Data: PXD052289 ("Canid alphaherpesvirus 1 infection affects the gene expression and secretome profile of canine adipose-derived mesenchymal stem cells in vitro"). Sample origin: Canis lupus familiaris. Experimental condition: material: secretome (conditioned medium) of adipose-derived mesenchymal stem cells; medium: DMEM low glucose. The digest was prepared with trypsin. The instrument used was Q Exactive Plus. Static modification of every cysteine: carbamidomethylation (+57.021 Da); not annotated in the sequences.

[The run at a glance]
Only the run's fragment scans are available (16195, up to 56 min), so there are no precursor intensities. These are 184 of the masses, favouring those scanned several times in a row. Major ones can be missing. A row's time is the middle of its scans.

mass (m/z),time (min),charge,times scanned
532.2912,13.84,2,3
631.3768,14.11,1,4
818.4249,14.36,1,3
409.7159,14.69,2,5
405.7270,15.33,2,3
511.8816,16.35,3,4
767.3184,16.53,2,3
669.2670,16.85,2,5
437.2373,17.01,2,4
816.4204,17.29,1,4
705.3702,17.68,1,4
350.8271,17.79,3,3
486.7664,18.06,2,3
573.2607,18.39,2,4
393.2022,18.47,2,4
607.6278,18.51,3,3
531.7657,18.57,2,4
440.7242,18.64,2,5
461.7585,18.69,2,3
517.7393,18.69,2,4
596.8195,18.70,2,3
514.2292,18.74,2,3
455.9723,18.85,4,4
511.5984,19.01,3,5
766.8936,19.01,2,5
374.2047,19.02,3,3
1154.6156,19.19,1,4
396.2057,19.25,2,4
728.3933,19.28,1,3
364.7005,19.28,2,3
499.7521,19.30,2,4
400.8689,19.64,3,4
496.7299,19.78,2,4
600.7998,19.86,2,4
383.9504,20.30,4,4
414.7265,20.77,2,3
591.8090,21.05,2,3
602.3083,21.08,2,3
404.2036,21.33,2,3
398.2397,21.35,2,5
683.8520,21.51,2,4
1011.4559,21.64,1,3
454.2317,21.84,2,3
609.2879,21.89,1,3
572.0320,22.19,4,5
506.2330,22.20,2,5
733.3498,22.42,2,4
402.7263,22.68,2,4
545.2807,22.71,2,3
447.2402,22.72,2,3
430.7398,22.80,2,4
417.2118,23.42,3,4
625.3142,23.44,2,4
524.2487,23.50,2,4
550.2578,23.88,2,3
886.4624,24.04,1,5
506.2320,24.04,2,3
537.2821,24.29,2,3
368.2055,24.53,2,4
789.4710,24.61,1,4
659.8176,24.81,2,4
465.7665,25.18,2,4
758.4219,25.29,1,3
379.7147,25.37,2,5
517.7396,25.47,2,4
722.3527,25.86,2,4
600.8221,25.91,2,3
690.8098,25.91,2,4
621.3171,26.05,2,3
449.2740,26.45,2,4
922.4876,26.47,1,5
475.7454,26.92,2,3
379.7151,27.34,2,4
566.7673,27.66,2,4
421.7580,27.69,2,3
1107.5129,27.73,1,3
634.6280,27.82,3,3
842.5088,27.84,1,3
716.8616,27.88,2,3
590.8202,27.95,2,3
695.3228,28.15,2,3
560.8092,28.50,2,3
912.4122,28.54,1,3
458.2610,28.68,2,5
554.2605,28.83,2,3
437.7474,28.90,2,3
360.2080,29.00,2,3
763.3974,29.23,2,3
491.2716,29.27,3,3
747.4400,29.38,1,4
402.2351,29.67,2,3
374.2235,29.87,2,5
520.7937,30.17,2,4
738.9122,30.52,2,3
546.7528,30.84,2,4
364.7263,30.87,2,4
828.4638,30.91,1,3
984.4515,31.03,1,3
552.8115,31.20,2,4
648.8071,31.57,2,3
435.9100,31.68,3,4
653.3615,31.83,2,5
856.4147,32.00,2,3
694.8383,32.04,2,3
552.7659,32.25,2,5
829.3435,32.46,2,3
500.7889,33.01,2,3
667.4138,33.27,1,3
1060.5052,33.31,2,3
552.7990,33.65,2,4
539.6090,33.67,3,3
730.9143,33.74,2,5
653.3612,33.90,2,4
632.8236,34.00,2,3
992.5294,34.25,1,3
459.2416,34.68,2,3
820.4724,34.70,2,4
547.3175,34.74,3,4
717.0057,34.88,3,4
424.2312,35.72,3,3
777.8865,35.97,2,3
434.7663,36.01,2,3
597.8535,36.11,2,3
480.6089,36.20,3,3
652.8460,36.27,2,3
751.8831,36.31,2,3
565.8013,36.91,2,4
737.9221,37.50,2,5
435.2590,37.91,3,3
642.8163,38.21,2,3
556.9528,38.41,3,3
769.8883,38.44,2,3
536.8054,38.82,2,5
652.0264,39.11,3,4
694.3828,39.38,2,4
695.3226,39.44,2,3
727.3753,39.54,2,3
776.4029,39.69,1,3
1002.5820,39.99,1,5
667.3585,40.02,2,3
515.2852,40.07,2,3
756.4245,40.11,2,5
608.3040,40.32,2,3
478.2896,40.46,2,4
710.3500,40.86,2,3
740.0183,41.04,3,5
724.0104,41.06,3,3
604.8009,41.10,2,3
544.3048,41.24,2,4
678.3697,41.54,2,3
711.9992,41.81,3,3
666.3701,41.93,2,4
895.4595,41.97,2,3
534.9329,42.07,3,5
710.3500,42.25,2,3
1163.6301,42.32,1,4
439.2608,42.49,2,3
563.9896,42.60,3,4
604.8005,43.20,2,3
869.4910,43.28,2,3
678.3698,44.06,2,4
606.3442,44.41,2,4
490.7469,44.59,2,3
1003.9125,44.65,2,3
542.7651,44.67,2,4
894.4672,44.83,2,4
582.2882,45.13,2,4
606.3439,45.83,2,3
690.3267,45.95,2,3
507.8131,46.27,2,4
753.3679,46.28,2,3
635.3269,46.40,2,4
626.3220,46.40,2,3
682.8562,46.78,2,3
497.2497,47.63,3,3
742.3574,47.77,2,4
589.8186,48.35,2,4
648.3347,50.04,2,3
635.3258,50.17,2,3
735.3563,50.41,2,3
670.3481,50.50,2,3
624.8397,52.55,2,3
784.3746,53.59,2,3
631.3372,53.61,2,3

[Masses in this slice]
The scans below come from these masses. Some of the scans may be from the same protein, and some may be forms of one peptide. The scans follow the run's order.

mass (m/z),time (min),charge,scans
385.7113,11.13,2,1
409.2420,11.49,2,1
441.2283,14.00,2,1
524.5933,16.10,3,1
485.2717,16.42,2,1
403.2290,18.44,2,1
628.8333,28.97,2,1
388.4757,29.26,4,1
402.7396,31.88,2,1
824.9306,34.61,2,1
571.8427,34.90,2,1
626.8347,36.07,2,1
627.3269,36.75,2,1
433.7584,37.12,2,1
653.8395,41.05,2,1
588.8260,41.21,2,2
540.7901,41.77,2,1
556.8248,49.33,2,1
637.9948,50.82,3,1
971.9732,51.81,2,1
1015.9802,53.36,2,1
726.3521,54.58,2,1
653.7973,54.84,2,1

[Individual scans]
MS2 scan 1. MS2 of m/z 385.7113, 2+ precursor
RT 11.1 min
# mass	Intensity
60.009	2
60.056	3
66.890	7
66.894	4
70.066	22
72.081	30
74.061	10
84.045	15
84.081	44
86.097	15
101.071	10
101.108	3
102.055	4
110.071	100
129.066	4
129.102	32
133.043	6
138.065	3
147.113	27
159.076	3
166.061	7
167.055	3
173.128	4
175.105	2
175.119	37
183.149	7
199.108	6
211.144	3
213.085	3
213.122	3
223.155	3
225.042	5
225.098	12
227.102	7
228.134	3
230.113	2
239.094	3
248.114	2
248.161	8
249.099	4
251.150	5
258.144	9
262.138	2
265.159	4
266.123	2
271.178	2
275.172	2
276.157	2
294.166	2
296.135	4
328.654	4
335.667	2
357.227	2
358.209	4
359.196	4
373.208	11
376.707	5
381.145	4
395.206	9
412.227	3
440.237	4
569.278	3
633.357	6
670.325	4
Fragment matches: y1 (147.113); y2 (248.161); y6 (633.357); b2 (225.098); b3 (296.135); b4 (395.206); b5^2 (262.138); y1-H2O (129.102); y3-H2O (358.209); y3-NH3 (359.196); precursor-H2O^2 (376.707); internal-SAV (258.144); imm V (72.081); imm T (74.061); imm Q-NH3 (84.045); imm K-NH3 (84.081); imm Q (101.071); imm K (101.108); imm H (110.071)
Assignment: HSAVQTK
Reliability: probable
Runners-up: none close

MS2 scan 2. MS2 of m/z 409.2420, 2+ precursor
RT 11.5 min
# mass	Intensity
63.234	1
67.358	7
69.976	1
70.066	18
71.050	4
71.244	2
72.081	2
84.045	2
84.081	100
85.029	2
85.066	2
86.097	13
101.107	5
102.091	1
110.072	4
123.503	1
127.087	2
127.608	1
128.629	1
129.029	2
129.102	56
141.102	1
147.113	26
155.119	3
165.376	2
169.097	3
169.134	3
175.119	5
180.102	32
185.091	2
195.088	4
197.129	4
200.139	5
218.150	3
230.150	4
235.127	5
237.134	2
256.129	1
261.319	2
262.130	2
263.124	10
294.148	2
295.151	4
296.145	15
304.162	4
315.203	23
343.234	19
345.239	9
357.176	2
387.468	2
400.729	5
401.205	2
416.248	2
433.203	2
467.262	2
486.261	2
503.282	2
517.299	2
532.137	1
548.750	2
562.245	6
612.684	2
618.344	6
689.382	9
Fragment matches: y1 (147.113); y2 (218.150); y3 (315.203); y4 (416.248); y5 (517.299); y6 (618.344); y7 (689.382); b2 (200.139); b5 (503.282); y1-H2O (129.102); a1 (101.107); precursor-NH3^2 (400.729); internal-TTTP (401.205); imm P (70.066); imm K-NH3 (84.081)
Assignment: KATTTPAK
Reliability: secure
Runners-up: none close

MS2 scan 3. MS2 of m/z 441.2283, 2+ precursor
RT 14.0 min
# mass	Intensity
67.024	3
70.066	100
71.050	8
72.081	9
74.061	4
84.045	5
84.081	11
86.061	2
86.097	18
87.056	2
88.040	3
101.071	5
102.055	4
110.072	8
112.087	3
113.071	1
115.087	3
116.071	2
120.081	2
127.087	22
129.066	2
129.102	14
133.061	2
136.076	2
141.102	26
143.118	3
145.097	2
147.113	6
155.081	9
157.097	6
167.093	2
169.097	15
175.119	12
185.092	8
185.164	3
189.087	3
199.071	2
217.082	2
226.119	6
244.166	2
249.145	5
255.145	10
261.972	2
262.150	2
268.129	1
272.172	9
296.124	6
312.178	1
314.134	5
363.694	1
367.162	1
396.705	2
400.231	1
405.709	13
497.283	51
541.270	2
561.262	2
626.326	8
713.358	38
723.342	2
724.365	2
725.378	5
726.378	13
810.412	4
Fragment matches: y1 (175.119); y2 (272.172); y3 (400.231); y4 (497.283); y4^2 (249.145); y5 (626.326); y6 (713.358); y7 (810.412); y7^2 (405.709); b2 (169.097); y2-NH3 (255.145); y7-H2O^2 (396.705); b4-H2O (367.162); a2 (141.102); internal-PS-CO (157.097); internal-PS (185.092); internal-SE-CO (189.087); internal-SE-H2O (199.071); internal-SE (217.082); internal-PQ (226.119); internal-PSE-H2O (296.124); internal-PSE (314.134); imm P (70.066); imm E-H2O (84.045); imm Q (101.071); imm E (102.055); imm R-NH3 (112.087)
Assignment: APSEPQPR
Reliability: secure
Runners-up: none close

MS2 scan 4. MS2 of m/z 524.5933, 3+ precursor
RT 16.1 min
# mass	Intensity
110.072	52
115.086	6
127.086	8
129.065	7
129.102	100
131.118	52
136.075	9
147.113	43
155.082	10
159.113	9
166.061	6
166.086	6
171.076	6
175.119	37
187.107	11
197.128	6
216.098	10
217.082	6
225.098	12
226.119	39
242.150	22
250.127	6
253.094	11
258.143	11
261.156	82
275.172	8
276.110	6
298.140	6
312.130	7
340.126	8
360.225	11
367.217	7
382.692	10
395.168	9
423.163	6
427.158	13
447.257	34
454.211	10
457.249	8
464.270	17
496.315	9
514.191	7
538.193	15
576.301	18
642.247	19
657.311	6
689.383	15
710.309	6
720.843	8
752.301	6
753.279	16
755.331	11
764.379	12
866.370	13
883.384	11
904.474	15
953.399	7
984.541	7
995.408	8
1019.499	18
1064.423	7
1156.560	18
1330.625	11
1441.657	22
Fragment matches: y1 (147.113); y2 (261.156); y3 (360.225); y4 (447.257); y5 (576.301); y6 (689.383); y8 (904.474); y9 (1019.499); y10 (1156.560); y12 (1330.625); b2 (242.150); b7 (755.331); b8 (883.384); y1-H2O (129.102); y13-NH3 (1441.657); y13-H2O^2 (720.843); b8-NH3 (866.370); internal-SV-CO (159.113); internal-SV (187.107); internal-QS (216.098); internal-ES (217.082); internal-SH (225.098); internal-HD (253.094); internal-SSH (312.130); internal-SHD (340.126); internal-SSHD (427.158); imm H (110.072)
Assignment: IQSSHDSQLESVNK
Reliability: secure
Runners-up: none close

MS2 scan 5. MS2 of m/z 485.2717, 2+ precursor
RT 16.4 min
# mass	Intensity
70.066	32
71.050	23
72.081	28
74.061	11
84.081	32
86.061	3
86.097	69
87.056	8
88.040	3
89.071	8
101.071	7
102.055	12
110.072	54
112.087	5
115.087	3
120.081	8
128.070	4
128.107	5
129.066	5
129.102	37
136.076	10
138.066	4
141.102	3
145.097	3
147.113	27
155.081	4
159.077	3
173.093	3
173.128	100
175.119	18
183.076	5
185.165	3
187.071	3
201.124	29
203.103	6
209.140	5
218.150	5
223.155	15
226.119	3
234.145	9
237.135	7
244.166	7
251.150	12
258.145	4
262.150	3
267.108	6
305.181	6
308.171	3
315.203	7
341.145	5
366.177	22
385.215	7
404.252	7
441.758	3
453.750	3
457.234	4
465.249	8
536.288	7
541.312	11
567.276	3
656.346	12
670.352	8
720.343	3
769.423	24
Fragment matches: y1 (147.113); y2 (234.145); y3 (305.181); y4 (404.252); y5 (541.312); y6 (670.352); y7 (769.423); y7^2 (385.215); y8^2 (441.758); b2 (201.124); y1-H2O (129.102); y5-H2O^2 (262.150); a2 (173.128); internal-AS (159.077); internal-HV-CO (209.140); internal-HV (237.135); internal-VAS (258.145); internal-EH (267.108); internal-HVA (308.171); internal-VEH (366.177); internal-VEHV (465.249); imm V (72.081); imm K-NH3 (84.081); imm L/I (86.097); imm E (102.055); imm H (110.072)
Assignment: SIVEHVASK
Reliability: secure
Runners-up: none close

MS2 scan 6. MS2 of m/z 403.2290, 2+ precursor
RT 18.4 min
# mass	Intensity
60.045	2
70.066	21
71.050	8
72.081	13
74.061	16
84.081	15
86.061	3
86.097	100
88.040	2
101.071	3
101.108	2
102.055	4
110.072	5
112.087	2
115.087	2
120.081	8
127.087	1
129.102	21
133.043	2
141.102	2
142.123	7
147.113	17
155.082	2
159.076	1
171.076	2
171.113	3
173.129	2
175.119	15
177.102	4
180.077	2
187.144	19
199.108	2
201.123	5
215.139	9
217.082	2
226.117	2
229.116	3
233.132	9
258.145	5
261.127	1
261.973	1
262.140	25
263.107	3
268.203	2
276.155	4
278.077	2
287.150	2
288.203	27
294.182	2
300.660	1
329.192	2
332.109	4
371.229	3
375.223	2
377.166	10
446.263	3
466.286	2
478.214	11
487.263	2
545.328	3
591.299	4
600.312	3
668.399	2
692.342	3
Fragment matches: y1 (147.113); y2 (276.155); y3 (375.223); y4 (446.263); y5 (545.328); b2 (261.127); y1-H2O (129.102); y2-H2O (258.145); a2 (233.132); precursor-CH4SO^2 (371.229); imm V (72.081); imm K-NH3 (84.081); imm L/I (86.097); imm K (101.108); imm E (102.055)
Assignment: M(ox)IVAVEK
Reliability: secure
Runners-up: none close

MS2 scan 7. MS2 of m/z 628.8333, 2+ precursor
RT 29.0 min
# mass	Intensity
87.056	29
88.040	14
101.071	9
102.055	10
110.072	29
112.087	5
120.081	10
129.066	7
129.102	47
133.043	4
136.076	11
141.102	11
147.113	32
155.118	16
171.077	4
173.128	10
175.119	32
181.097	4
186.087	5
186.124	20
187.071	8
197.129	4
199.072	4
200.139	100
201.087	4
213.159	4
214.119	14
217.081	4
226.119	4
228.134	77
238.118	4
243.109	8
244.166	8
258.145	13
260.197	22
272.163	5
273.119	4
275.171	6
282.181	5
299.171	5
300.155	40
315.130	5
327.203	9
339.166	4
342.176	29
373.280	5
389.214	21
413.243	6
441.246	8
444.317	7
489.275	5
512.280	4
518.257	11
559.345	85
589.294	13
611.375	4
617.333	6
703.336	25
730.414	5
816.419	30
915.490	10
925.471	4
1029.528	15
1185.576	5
Fragment matches: y1 (147.113); y2 (275.171); y3 (389.214); y4 (518.257); y5 (589.294); y6 (703.336); y7 (816.419); y8 (915.490); y9 (1029.528); b2 (228.134); b3 (342.176); b4 (441.246); y1-H2O (129.102); y2-NH3 (258.145); a1 (87.056); a2 (200.139); internal-NA (186.087); internal-NV-CO (186.124); internal-AE (201.087); internal-VL (213.159); internal-NV (214.119); internal-NQ (243.109); internal-LNA (299.171); internal-NAE (315.130); internal-LNV (327.203); imm Q (101.071); imm E (102.055)
Assignment: NLNVLNAENQK
Reliability: secure
Runners-up: none close

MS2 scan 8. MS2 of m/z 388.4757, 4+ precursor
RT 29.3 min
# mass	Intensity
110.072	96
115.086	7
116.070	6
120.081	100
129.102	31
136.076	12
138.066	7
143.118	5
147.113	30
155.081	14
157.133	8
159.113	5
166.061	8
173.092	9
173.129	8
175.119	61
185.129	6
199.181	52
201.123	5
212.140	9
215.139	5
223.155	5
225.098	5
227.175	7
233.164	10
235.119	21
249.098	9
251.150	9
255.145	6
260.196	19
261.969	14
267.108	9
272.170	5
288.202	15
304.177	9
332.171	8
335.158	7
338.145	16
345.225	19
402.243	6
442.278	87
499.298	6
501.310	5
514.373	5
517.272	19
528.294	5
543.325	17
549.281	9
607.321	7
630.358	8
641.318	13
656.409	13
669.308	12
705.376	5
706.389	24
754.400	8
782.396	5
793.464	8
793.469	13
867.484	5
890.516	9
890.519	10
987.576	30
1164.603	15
Fragment matches: y1 (175.119); y2 (288.202); y3 (345.225); y4 (442.278); y5 (543.325); y5^2 (272.170); y6 (656.409); y7 (793.469); y8 (890.519); y9 (987.576); b2 (227.175); a2 (199.181); internal-PG (155.081); internal-IA-CO (157.133); internal-IA (185.129); internal-LT (215.139); internal-HL-CO (223.155); internal-HP (235.119); internal-EH-H2O (249.098); internal-HL (251.150); internal-EH (267.108); internal-HPP (332.171); internal-AEH (338.145); imm H (110.072)
Assignment: LIAEHPPHLTPGIR
Reliability: secure
Runners-up: none close

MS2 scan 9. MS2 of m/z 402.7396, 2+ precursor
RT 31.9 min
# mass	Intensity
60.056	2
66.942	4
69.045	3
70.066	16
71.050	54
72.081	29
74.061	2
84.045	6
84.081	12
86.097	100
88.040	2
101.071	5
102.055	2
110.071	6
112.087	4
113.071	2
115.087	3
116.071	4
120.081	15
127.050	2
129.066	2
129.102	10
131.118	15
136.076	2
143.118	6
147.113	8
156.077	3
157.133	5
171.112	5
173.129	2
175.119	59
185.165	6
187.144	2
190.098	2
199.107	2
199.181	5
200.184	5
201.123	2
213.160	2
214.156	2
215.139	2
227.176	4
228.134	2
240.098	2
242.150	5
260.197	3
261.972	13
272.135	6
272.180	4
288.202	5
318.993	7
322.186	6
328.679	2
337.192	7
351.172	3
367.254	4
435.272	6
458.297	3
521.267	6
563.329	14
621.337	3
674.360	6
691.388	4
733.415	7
Fragment matches: y1 (175.119); y2 (322.186); y3 (435.272); y5 (563.329); b2 (242.150); a1 (101.071); a2 (214.156); imm Q-NH3 (84.045); imm L/I (86.097); imm R-NH3 (112.087); imm F (120.081)
Assignment: QLAGLFR
Reliability: probable
Runners-up: none close

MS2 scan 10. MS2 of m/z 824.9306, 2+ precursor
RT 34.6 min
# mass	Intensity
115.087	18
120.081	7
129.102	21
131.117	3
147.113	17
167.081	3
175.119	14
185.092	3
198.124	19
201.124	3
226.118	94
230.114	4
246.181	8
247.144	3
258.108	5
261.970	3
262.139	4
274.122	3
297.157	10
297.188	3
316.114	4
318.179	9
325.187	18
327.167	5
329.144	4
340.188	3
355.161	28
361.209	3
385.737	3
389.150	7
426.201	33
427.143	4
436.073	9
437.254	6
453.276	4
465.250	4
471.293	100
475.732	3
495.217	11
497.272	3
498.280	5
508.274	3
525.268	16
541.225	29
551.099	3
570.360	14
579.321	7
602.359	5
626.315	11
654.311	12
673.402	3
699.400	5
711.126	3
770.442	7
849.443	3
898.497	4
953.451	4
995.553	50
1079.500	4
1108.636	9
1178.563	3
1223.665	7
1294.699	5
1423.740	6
Fragment matches: y1 (147.113); y2 (246.181); y4 (471.293); y5 (570.360); y6 (699.400); y7 (770.442); y8 (898.497); y9 (995.553); y9^2 (498.280); y10 (1108.636); y11 (1223.665); y12 (1294.699); y13 (1423.740); b2 (226.118); b3 (355.161); b4 (426.201); b5 (541.225); b6 (654.311); b10 (1079.500); b11 (1178.563); y1-H2O (129.102); a2 (198.124); a3 (327.167); a6 (626.315); internal-QE-CO (230.114); internal-QE (258.108); internal-PQA (297.157); internal-EAD (316.114); internal-VPQ (325.187); internal-QEA (329.144); internal-PQAEV (525.268)
Assignment: PQEADLPQAEVPQVK
Reliability: secure
Runners-up: none close

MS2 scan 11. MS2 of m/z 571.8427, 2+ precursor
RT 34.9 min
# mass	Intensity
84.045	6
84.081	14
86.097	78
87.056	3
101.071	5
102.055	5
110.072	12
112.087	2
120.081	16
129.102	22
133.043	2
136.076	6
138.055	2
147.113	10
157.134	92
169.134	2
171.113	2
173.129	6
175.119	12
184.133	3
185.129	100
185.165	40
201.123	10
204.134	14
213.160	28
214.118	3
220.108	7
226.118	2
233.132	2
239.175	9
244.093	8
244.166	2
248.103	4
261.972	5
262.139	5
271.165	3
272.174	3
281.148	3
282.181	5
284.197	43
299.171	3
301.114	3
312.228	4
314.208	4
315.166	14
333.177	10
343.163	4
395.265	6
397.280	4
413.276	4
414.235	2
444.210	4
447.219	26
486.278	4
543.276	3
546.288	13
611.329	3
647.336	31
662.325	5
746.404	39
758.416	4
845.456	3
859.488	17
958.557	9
Fragment matches: nothing assigned
Assignment: unidentified

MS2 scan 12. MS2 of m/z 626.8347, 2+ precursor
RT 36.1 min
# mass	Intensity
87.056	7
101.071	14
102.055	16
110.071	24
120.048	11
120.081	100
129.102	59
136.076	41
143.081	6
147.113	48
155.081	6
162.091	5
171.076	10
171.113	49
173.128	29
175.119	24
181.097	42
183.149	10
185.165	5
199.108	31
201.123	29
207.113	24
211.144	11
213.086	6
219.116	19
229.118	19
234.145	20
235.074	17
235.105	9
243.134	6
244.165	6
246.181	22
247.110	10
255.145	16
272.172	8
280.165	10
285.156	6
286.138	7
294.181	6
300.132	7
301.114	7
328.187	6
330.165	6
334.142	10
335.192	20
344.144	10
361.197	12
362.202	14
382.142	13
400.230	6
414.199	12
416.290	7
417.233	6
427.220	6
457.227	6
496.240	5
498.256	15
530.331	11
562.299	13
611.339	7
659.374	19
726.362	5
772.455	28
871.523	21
Fragment matches: y1 (147.113); y2 (246.181); y4 (416.290); y5 (530.331); y6 (659.374); y7 (772.455); y8 (871.523); b2 (235.105); b3 (382.142); y1-H2O (129.102); a2 (207.113); internal-NGI (285.156); internal-ENG (301.114); internal-SM(ox)V (334.142); internal-IENG (414.199); imm N (87.056); imm E (102.055); imm F (120.081)
Assignment: FSM(ox)VIENGIVK
Reliability: secure
Runners-up: none close

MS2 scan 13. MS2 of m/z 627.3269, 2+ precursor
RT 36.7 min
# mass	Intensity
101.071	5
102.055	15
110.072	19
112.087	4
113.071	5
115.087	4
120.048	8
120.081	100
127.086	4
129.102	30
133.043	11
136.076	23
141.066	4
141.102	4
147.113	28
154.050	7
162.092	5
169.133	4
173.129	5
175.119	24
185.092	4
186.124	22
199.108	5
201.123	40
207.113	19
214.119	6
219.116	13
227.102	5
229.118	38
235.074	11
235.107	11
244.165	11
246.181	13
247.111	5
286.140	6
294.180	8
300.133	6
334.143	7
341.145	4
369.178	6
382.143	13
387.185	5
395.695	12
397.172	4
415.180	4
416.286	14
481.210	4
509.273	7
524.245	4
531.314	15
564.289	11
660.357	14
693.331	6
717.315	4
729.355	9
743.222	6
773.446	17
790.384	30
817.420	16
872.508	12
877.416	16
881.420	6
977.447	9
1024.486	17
Against scan 12, the neutral mass is about 0.98 Da heavier. The peaks in common include that scan's b2, b3, y1, y2 and y4. Shifted by that mass: that scan's y5 to 531.314, y6 to 660.357, y7 to 773.446, y8 to 872.508.
Fragment matches: y1 (147.113); y2 (246.181); y4 (416.286); y5 (531.314); y6 (660.357); y7 (773.446); y8 (872.508); b2 (235.107); b3 (382.143); b4 (481.210); y1-H2O (129.102); a2 (207.113); internal-N(deam)GI (286.140); internal-SM(ox)V (334.143); internal-IEN(deam)G (415.180); imm E (102.055); imm F (120.081)
Assignment: FSM(ox)VIEN(deam)GIVK
Reliability: secure
Runners-up: none close

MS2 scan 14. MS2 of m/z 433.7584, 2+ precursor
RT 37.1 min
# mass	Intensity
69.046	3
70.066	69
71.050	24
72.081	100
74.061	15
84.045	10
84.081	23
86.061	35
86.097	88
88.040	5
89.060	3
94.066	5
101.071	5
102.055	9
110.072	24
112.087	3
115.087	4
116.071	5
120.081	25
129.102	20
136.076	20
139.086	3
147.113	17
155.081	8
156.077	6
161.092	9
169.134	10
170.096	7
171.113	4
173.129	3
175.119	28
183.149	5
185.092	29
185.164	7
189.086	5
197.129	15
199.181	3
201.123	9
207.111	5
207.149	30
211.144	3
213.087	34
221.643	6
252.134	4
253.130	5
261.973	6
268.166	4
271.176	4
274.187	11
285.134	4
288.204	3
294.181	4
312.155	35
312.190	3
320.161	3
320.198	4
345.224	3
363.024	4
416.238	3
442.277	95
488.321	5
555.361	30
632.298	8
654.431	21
Fragment matches: y1 (175.119); y2 (288.204); y3 (345.224); y4 (442.277); y4^2 (221.643); y5 (555.361); y6 (654.431); b2 (213.087); b3 (312.155); y2-NH3 (271.176); a1 (88.040); a2 (185.092); internal-PG (155.081); internal-PV-CO (169.134); internal-GI (171.113); internal-IP-CO (183.149); internal-PV (197.129); internal-IP (211.144); internal-IPG (268.166); imm P (70.066); imm V (72.081); imm L/I (86.097); imm R-NH3 (112.087)
Assignment: DPVIPGIR
Reliability: secure
Runners-up: none close

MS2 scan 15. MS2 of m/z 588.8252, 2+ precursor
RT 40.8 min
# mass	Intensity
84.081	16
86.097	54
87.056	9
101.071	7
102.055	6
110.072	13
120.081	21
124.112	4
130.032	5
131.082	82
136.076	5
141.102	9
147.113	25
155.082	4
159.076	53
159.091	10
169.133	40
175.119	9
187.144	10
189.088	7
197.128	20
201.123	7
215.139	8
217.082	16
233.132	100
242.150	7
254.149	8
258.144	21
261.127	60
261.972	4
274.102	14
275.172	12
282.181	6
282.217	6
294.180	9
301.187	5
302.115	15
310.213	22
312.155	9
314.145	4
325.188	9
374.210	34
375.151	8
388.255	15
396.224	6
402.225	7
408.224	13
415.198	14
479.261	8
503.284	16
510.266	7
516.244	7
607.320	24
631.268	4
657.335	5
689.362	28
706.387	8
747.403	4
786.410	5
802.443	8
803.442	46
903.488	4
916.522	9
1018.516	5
Fragment matches: y1 (147.113); y2 (294.180); y3 (408.224); y4 (479.261); y6 (607.320); y7 (706.387); y8 (803.442); y8^2 (402.225); y9 (916.522); b2 (261.127); b3 (374.210); y7-NH3 (689.362); y8-NH3 (786.410); b2-CH4SO (197.128); b3-CH4SO (310.213); a2 (233.132); internal-PVG (254.149); internal-GAAN (314.145); internal-PVGA (325.188); internal-PVGAA (396.224); internal-PVGAAN (510.266); imm K-NH3 (84.081); imm L/I (86.097); imm N (87.056); imm F (120.081)
Assignment: M(ox)ILPVGAANFK
Reliability: secure
Runners-up: none close

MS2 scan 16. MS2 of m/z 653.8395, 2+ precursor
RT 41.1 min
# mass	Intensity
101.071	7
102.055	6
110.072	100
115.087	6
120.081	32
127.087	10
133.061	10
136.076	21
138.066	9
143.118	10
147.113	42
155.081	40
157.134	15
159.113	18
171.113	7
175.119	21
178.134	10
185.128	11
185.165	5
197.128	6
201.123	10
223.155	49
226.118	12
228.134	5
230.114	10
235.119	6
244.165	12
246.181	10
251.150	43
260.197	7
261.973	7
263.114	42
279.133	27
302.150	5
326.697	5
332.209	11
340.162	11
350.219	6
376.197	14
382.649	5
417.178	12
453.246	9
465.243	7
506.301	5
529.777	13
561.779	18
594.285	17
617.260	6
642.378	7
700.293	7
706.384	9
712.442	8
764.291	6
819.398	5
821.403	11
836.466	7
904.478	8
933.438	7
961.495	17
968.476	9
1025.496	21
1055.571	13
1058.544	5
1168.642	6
Fragment matches: y1 (147.113); y2 (246.181); y4 (506.301); y6 (706.384); y7 (821.403); y8 (968.476); y9 (1025.496); y10^2 (561.779); b2 (185.128); y6-CH4SO (642.378); y8-CH4SO (904.478); y9-CH4SO (961.495); y10-CH4SO^2 (529.777); a2 (157.134); internal-APG (226.118); internal-PGF (302.150); internal-PGFD (417.178); internal-PGFDAE (617.260); imm E (102.055); imm F (120.081)
Assignment: LAPGFDAEM(ox)IVK
Reliability: secure
Runners-up: none close

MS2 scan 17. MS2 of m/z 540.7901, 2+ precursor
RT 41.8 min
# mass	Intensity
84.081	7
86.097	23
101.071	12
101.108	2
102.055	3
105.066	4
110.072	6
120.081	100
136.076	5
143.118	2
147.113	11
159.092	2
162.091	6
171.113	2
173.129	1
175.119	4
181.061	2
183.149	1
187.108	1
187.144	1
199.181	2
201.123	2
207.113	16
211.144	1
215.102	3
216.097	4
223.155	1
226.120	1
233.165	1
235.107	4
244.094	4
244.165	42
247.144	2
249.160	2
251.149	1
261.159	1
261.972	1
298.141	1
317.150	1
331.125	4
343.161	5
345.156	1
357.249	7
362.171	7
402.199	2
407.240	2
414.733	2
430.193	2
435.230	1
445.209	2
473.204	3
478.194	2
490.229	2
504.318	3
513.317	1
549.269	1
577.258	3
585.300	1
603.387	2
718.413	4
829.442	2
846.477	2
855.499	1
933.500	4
Fragment matches: y1 (147.113); y2 (244.165); y3 (357.249); y4 (504.318); y5 (603.387); y6 (718.413); y7 (846.477); y8 (933.500); b2 (235.107); b4 (478.194); b5 (577.258); y7-NH3 (829.442); y7-H2O^2 (414.733); b3-H2O (345.156); a2 (207.113); a5 (549.269); internal-LP-CO (183.149); internal-DV-CO (187.108); internal-LP (211.144); internal-DV (215.102); internal-SQ (216.097); internal-FL-CO (233.165); internal-QD (244.094); internal-VF (247.144); internal-FL (261.159); internal-SQD (331.125); internal-QDV (343.161); internal-DVF (362.171); internal-SQDV (430.193); internal-QDVF (490.229); imm K-NH3 (84.081); imm L/I (86.097); imm Q (101.071); imm K (101.108); imm F (120.081)
Assignment: FSQDVFLPK
Reliability: secure
Runners-up: none close

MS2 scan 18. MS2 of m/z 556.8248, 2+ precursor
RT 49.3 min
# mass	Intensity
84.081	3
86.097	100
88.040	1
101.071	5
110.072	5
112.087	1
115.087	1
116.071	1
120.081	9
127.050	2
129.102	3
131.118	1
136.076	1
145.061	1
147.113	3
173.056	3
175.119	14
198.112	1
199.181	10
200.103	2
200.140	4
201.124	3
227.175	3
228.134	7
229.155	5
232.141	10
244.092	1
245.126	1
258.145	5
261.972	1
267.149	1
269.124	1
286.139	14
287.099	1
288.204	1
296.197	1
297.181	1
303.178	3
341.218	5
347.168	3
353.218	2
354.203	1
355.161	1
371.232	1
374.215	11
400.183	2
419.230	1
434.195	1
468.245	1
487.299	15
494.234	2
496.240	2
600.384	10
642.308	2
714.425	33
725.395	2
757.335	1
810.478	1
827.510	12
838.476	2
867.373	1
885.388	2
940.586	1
Fragment matches: y1 (175.119); y2 (303.178); y3 (374.215); y4 (487.299); y5 (600.384); y6 (714.425); y7 (827.510); y8 (940.586); b2 (173.056); b3 (286.139); b8 (810.478); b5-NH3 (496.240); a2 (145.061); a3 (258.145); internal-II-CO (199.181); internal-AQ (200.103); internal-IN-CO (200.140); internal-II (227.175); internal-IN (228.134); internal-IIN (341.218); imm L/I (86.097); imm D (88.040); imm Q (101.071); imm R-NH3 (112.087)
Assignment: GDIINLLAQR
Reliability: secure
Runners-up: none close

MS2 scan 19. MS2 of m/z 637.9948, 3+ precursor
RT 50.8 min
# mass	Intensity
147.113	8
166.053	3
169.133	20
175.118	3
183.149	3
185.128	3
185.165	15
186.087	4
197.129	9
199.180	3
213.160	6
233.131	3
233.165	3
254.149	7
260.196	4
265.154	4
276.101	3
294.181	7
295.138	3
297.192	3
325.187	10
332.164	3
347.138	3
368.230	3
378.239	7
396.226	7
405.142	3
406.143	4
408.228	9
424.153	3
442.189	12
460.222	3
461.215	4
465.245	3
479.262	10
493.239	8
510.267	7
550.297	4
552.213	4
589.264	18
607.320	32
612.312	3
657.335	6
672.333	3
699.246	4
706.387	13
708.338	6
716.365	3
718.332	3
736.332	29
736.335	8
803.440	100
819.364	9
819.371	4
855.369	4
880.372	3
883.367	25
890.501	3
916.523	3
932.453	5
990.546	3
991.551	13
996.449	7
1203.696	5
Relative to scan 15, the neutral mass is about 735.33 Da heavier. Shared peaks include that scan's y1, y2, y3, y4, y6, y7, y8 and y9. Moved by the same mass: scan 15's b2 to 996.449 (b8 here).
Fragment matches: y1 (147.113); y2 (294.181); y3 (408.228); y4 (479.262); y5 (550.297); y6 (607.320); y7 (706.387); y8 (803.440); y9 (916.523); b2 (185.128); b3 (332.164); b4 (460.222); b5 (589.264); b6 (736.335); b7 (883.367); b8 (996.449); b4-CH4SO (396.226); b6-CH4SO (672.333); b7-CH4SO (819.371); b8-CH4SO (932.453); a6 (708.338); a7 (855.369); internal-PV-CO (169.133); internal-AN (186.087); internal-PV (197.129); internal-PVG (254.149); internal-M(ox)Q (276.101); internal-PVGA (325.187); internal-AM(ox)Q (347.138); internal-M(ox)QE (405.142); internal-EFM(ox)-H2O (406.143); internal-EFM(ox) (424.153); internal-PVGAAN (510.267); internal-M(ox)QEF (552.213)
Assignment: LAM(ox)QEFM(ox)ILPVGAANFK
Reliability: secure
Runners-up: none close

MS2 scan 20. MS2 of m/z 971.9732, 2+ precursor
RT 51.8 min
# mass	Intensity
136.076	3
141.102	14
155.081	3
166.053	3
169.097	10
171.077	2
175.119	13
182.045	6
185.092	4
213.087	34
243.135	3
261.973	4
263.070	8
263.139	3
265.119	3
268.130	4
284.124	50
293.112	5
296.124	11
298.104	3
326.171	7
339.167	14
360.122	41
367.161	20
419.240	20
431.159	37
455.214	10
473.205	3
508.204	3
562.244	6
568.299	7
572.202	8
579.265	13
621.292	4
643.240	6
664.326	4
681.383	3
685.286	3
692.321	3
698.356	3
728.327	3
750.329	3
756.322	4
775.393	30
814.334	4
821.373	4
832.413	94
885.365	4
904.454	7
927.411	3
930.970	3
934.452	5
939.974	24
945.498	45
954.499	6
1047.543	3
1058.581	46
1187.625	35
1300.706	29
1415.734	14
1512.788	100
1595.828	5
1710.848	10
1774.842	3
Fragment matches: y1 (175.119); y3 (419.240); y4 (579.265); y6 (775.393); y7 (832.413); y8 (945.498); y9 (1058.581); y10 (1187.625); y11 (1300.706); y12 (1415.734); y13 (1512.788); y15 (1774.842); b2 (169.097); b3 (284.124); b4 (431.159); b6 (643.240); b7 (756.322); b8 (885.365); y4-NH3 (562.244); y14-CH4SO (1595.828); y15-CH4SO (1710.848); b4-CH4SO (367.161); b7-CH4SO (692.321); b8-CH4SO (821.373); b9-CH4SO (934.452); b10-CH4SO (1047.543); a2 (141.102); a7 (728.327); precursor-CH4SO^2 (939.974); internal-GP (155.081); internal-PD-CO (185.092); internal-PD (213.087); internal-LE (243.135); internal-DM(ox) (263.070); internal-PDL (326.171); internal-PDM(ox) (360.122); internal-PDLE (455.214); internal-M(ox)PDL (473.205); internal-PDLEL (568.299); internal-PDM(ox)PD (572.202); internal-PDLELL (681.383); internal-PDM(ox)PDL (685.286)
Assignment: APDM(ox)PDLELLGPVCPFR
Reliability: secure
Runners-up: none close

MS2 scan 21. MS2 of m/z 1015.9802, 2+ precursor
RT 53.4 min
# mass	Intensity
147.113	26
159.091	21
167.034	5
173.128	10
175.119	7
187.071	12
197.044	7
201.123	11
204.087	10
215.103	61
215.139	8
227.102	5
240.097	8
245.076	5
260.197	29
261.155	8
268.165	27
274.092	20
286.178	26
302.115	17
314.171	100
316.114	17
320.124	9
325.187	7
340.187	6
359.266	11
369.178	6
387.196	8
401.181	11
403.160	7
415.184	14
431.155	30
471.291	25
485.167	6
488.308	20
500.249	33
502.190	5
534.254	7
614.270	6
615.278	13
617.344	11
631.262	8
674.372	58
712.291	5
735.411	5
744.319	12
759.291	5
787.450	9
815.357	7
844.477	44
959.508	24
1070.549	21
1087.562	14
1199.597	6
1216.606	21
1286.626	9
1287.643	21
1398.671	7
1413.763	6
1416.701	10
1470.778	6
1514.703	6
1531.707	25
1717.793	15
Fragment matches: y1 (147.113); y2 (260.197); y3 (359.266); y4 (488.308); y5 (617.344); y6 (674.372); y7 (787.450); y8 (844.477); y9 (959.508); y10 (1087.562); y11 (1216.606); y12 (1287.643); y14 (1531.707); y15 (1717.793); b2 (215.103); b3 (314.171); b4 (500.249); b5 (615.278); b6 (744.319); b7 (815.357); y13-H2O (1398.671); a3 (286.178); internal-TV-CO (173.128); internal-GE (187.071); internal-TV (201.123); internal-DE (245.076); internal-WD (302.115); internal-DEA (316.114); internal-VWD (401.181); internal-GEEV (415.184); internal-WDE (431.155); internal-WDEA (502.190); imm W (159.091)
Assignment: (ac)-ATVWDEAEQDGIGEEVLK
Reliability: secure
Runners-up: none close

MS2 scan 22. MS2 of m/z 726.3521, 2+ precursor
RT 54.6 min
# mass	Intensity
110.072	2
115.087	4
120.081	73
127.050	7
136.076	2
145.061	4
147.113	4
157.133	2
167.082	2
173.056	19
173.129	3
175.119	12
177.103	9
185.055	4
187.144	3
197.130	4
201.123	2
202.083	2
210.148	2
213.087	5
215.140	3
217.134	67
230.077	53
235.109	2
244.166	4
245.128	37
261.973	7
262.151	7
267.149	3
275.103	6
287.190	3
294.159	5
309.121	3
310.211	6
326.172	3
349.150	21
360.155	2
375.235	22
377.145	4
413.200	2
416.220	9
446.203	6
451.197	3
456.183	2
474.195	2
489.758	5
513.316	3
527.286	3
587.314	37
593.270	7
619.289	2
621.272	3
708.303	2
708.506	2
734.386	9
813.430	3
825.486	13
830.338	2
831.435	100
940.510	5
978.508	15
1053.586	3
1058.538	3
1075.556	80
Fragment matches: y1 (175.119); y2 (262.151); y3 (375.235); y5 (587.314); y6 (734.386); y7 (831.435); y7^2 (416.220); y8 (978.508); y8^2 (489.758); y9 (1075.556); b2 (173.056); b3 (230.077); b4 (377.145); b5 (474.195); b6 (621.272); y7-H2O (813.430); y9-NH3 (1058.538); b5-H2O (456.183); a2 (145.061); a3 (202.083); a4 (349.150); a5 (446.203); a6 (593.270); internal-IS-CO (173.129); internal-IS (201.123); internal-PD (213.087); internal-FP-CO (217.134); internal-FP (245.128); internal-PDI (326.172); internal-FPD (360.155); internal-PDIS (413.200); imm F (120.081)
Assignment: N(deam)GGFPFPFPDISR
Reliability: secure
Runners-up: none close

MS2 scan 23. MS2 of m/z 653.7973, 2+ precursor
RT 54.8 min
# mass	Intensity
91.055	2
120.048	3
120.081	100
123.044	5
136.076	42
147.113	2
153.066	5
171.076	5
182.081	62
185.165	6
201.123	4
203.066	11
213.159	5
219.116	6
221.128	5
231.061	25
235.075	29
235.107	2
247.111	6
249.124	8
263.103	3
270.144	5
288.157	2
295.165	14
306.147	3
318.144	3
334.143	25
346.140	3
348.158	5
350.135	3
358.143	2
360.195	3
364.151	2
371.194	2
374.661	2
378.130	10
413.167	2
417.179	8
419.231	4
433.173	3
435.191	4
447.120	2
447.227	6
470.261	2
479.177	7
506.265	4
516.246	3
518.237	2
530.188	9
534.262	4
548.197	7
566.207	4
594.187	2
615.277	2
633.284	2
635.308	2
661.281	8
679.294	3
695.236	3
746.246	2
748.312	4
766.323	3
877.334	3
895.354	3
Fragment matches: y1 (182.081); y2 (295.165); b2 (231.061); b3 (378.130); b4 (479.177); b5 (566.207); b6 (679.294); b7 (766.323); b5-H2O (548.197); b6-H2O (661.281); b7-H2O (748.312); b8-H2O (895.354); a2 (203.066); a3 (350.135); internal-VL-CO (185.165); internal-SL (201.123); internal-VL (213.159); internal-M(ox)V-CO (219.116); internal-FT-CO (221.128); internal-SM(ox) (235.075); internal-DF-CO (235.107); internal-M(ox)V (247.111); internal-FT (249.124); internal-DF (263.103); internal-SLS-H2O (270.144); internal-SLS (288.157); internal-SM(ox)V (334.143); internal-DFT-H2O (346.140); internal-LSM(ox) (348.158); internal-M(ox)VL (360.195); internal-DFT (364.151); internal-SLSM(ox) (435.191); internal-LSM(ox)V (447.227); imm F (120.081); imm Y (136.076)
Assignment: DDFTSLSM(ox)VLY
Reliability: secure
Runners-up: none close

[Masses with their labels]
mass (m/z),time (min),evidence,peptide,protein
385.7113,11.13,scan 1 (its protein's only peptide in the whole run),HSAVQTK,PTPN12 (rests on one peptide)
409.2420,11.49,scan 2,KATTTPAK,NCL
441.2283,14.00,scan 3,APSEPQPR,GOLM1
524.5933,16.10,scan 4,IQSSHDSQLESVNK,GOLM1
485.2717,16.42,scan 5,SIVEHVASK,Phosphoserine phosphatase (A0A8C0LWD3)
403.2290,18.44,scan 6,M(ox)IVAVEK,Transforming growth factor beta receptor type 3 (A0A8C0RZ90)
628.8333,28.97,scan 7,NLNVLNAENQK,GOLM1
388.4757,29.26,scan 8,LIAEHPPHLTPGIR,Phosphoserine phosphatase (A0A8C0LWD3)
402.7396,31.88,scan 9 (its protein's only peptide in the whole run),QLAGLFR,RCSD domain containing 1 (A0A8C0P6A4) (rests on one peptide)
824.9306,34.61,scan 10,PQEADLPQAEVPQVK,GOLM1
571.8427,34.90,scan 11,unknown,-
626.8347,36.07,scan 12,FSM(ox)VIENGIVK,thioredoxin-dependent peroxiredoxin (A0A8C0YXD0)
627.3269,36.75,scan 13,FSM(ox)VIEN(deam)GIVK,thioredoxin-dependent peroxiredoxin (A0A8C0YXD0)
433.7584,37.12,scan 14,DPVIPGIR,Transforming growth factor beta receptor type 3 (A0A8C0RZ90)
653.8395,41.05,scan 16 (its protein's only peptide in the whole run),LAPGFDAEM(ox)IVK,FKBP9 (rests on one peptide)
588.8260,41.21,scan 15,M(ox)ILPVGAANFK,ENO1
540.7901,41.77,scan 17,FSQDVFLPK,GOT2
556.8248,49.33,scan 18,GDIINLLAQR,GOLM1
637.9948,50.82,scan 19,LAM(ox)QEFM(ox)ILPVGAANFK,ENO1
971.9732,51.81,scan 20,APDM(ox)PDLELLGPVCPFR,DCN
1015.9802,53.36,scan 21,(ac)-ATVWDEAEQDGIGEEVLK,26S proteasome regulatory subunit 6A (A0A8C0TC67)
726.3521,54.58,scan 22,N(deam)GGFPFPFPDISR,Transforming growth factor beta receptor type 3 (A0A8C0RZ90)
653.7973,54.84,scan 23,DDFTSLSM(ox)VLY,Vitamin D-binding protein (A0A8P0TJY2)

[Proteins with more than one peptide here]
- Scans 3, 4, 7, 10 and 18: 5 peptides of Golgi membrane protein 1 (GOLM1, A0A8P0TF74). These scans cover residues 100-113, 218-240 and 395-415 of its 422 residues.
- Scans 5 and 8: 2 peptides of Phosphoserine phosphatase (A0A8C0LWD3). These scans cover residues 242-255 and 277-285 of its 388 residues.
- Scans 6, 14 and 22: 3 peptides of Transforming growth factor beta receptor type 3 (A0A8C0RZ90). These scans cover residues 406-418, 434-441 and 469-475 of its 951 residues.
- Scans 15 and 19: 2 peptides of phosphopyruvate hydratase (ENO1, A0A8P0PFC0). These scans cover residues 169-185 of its 440 residues.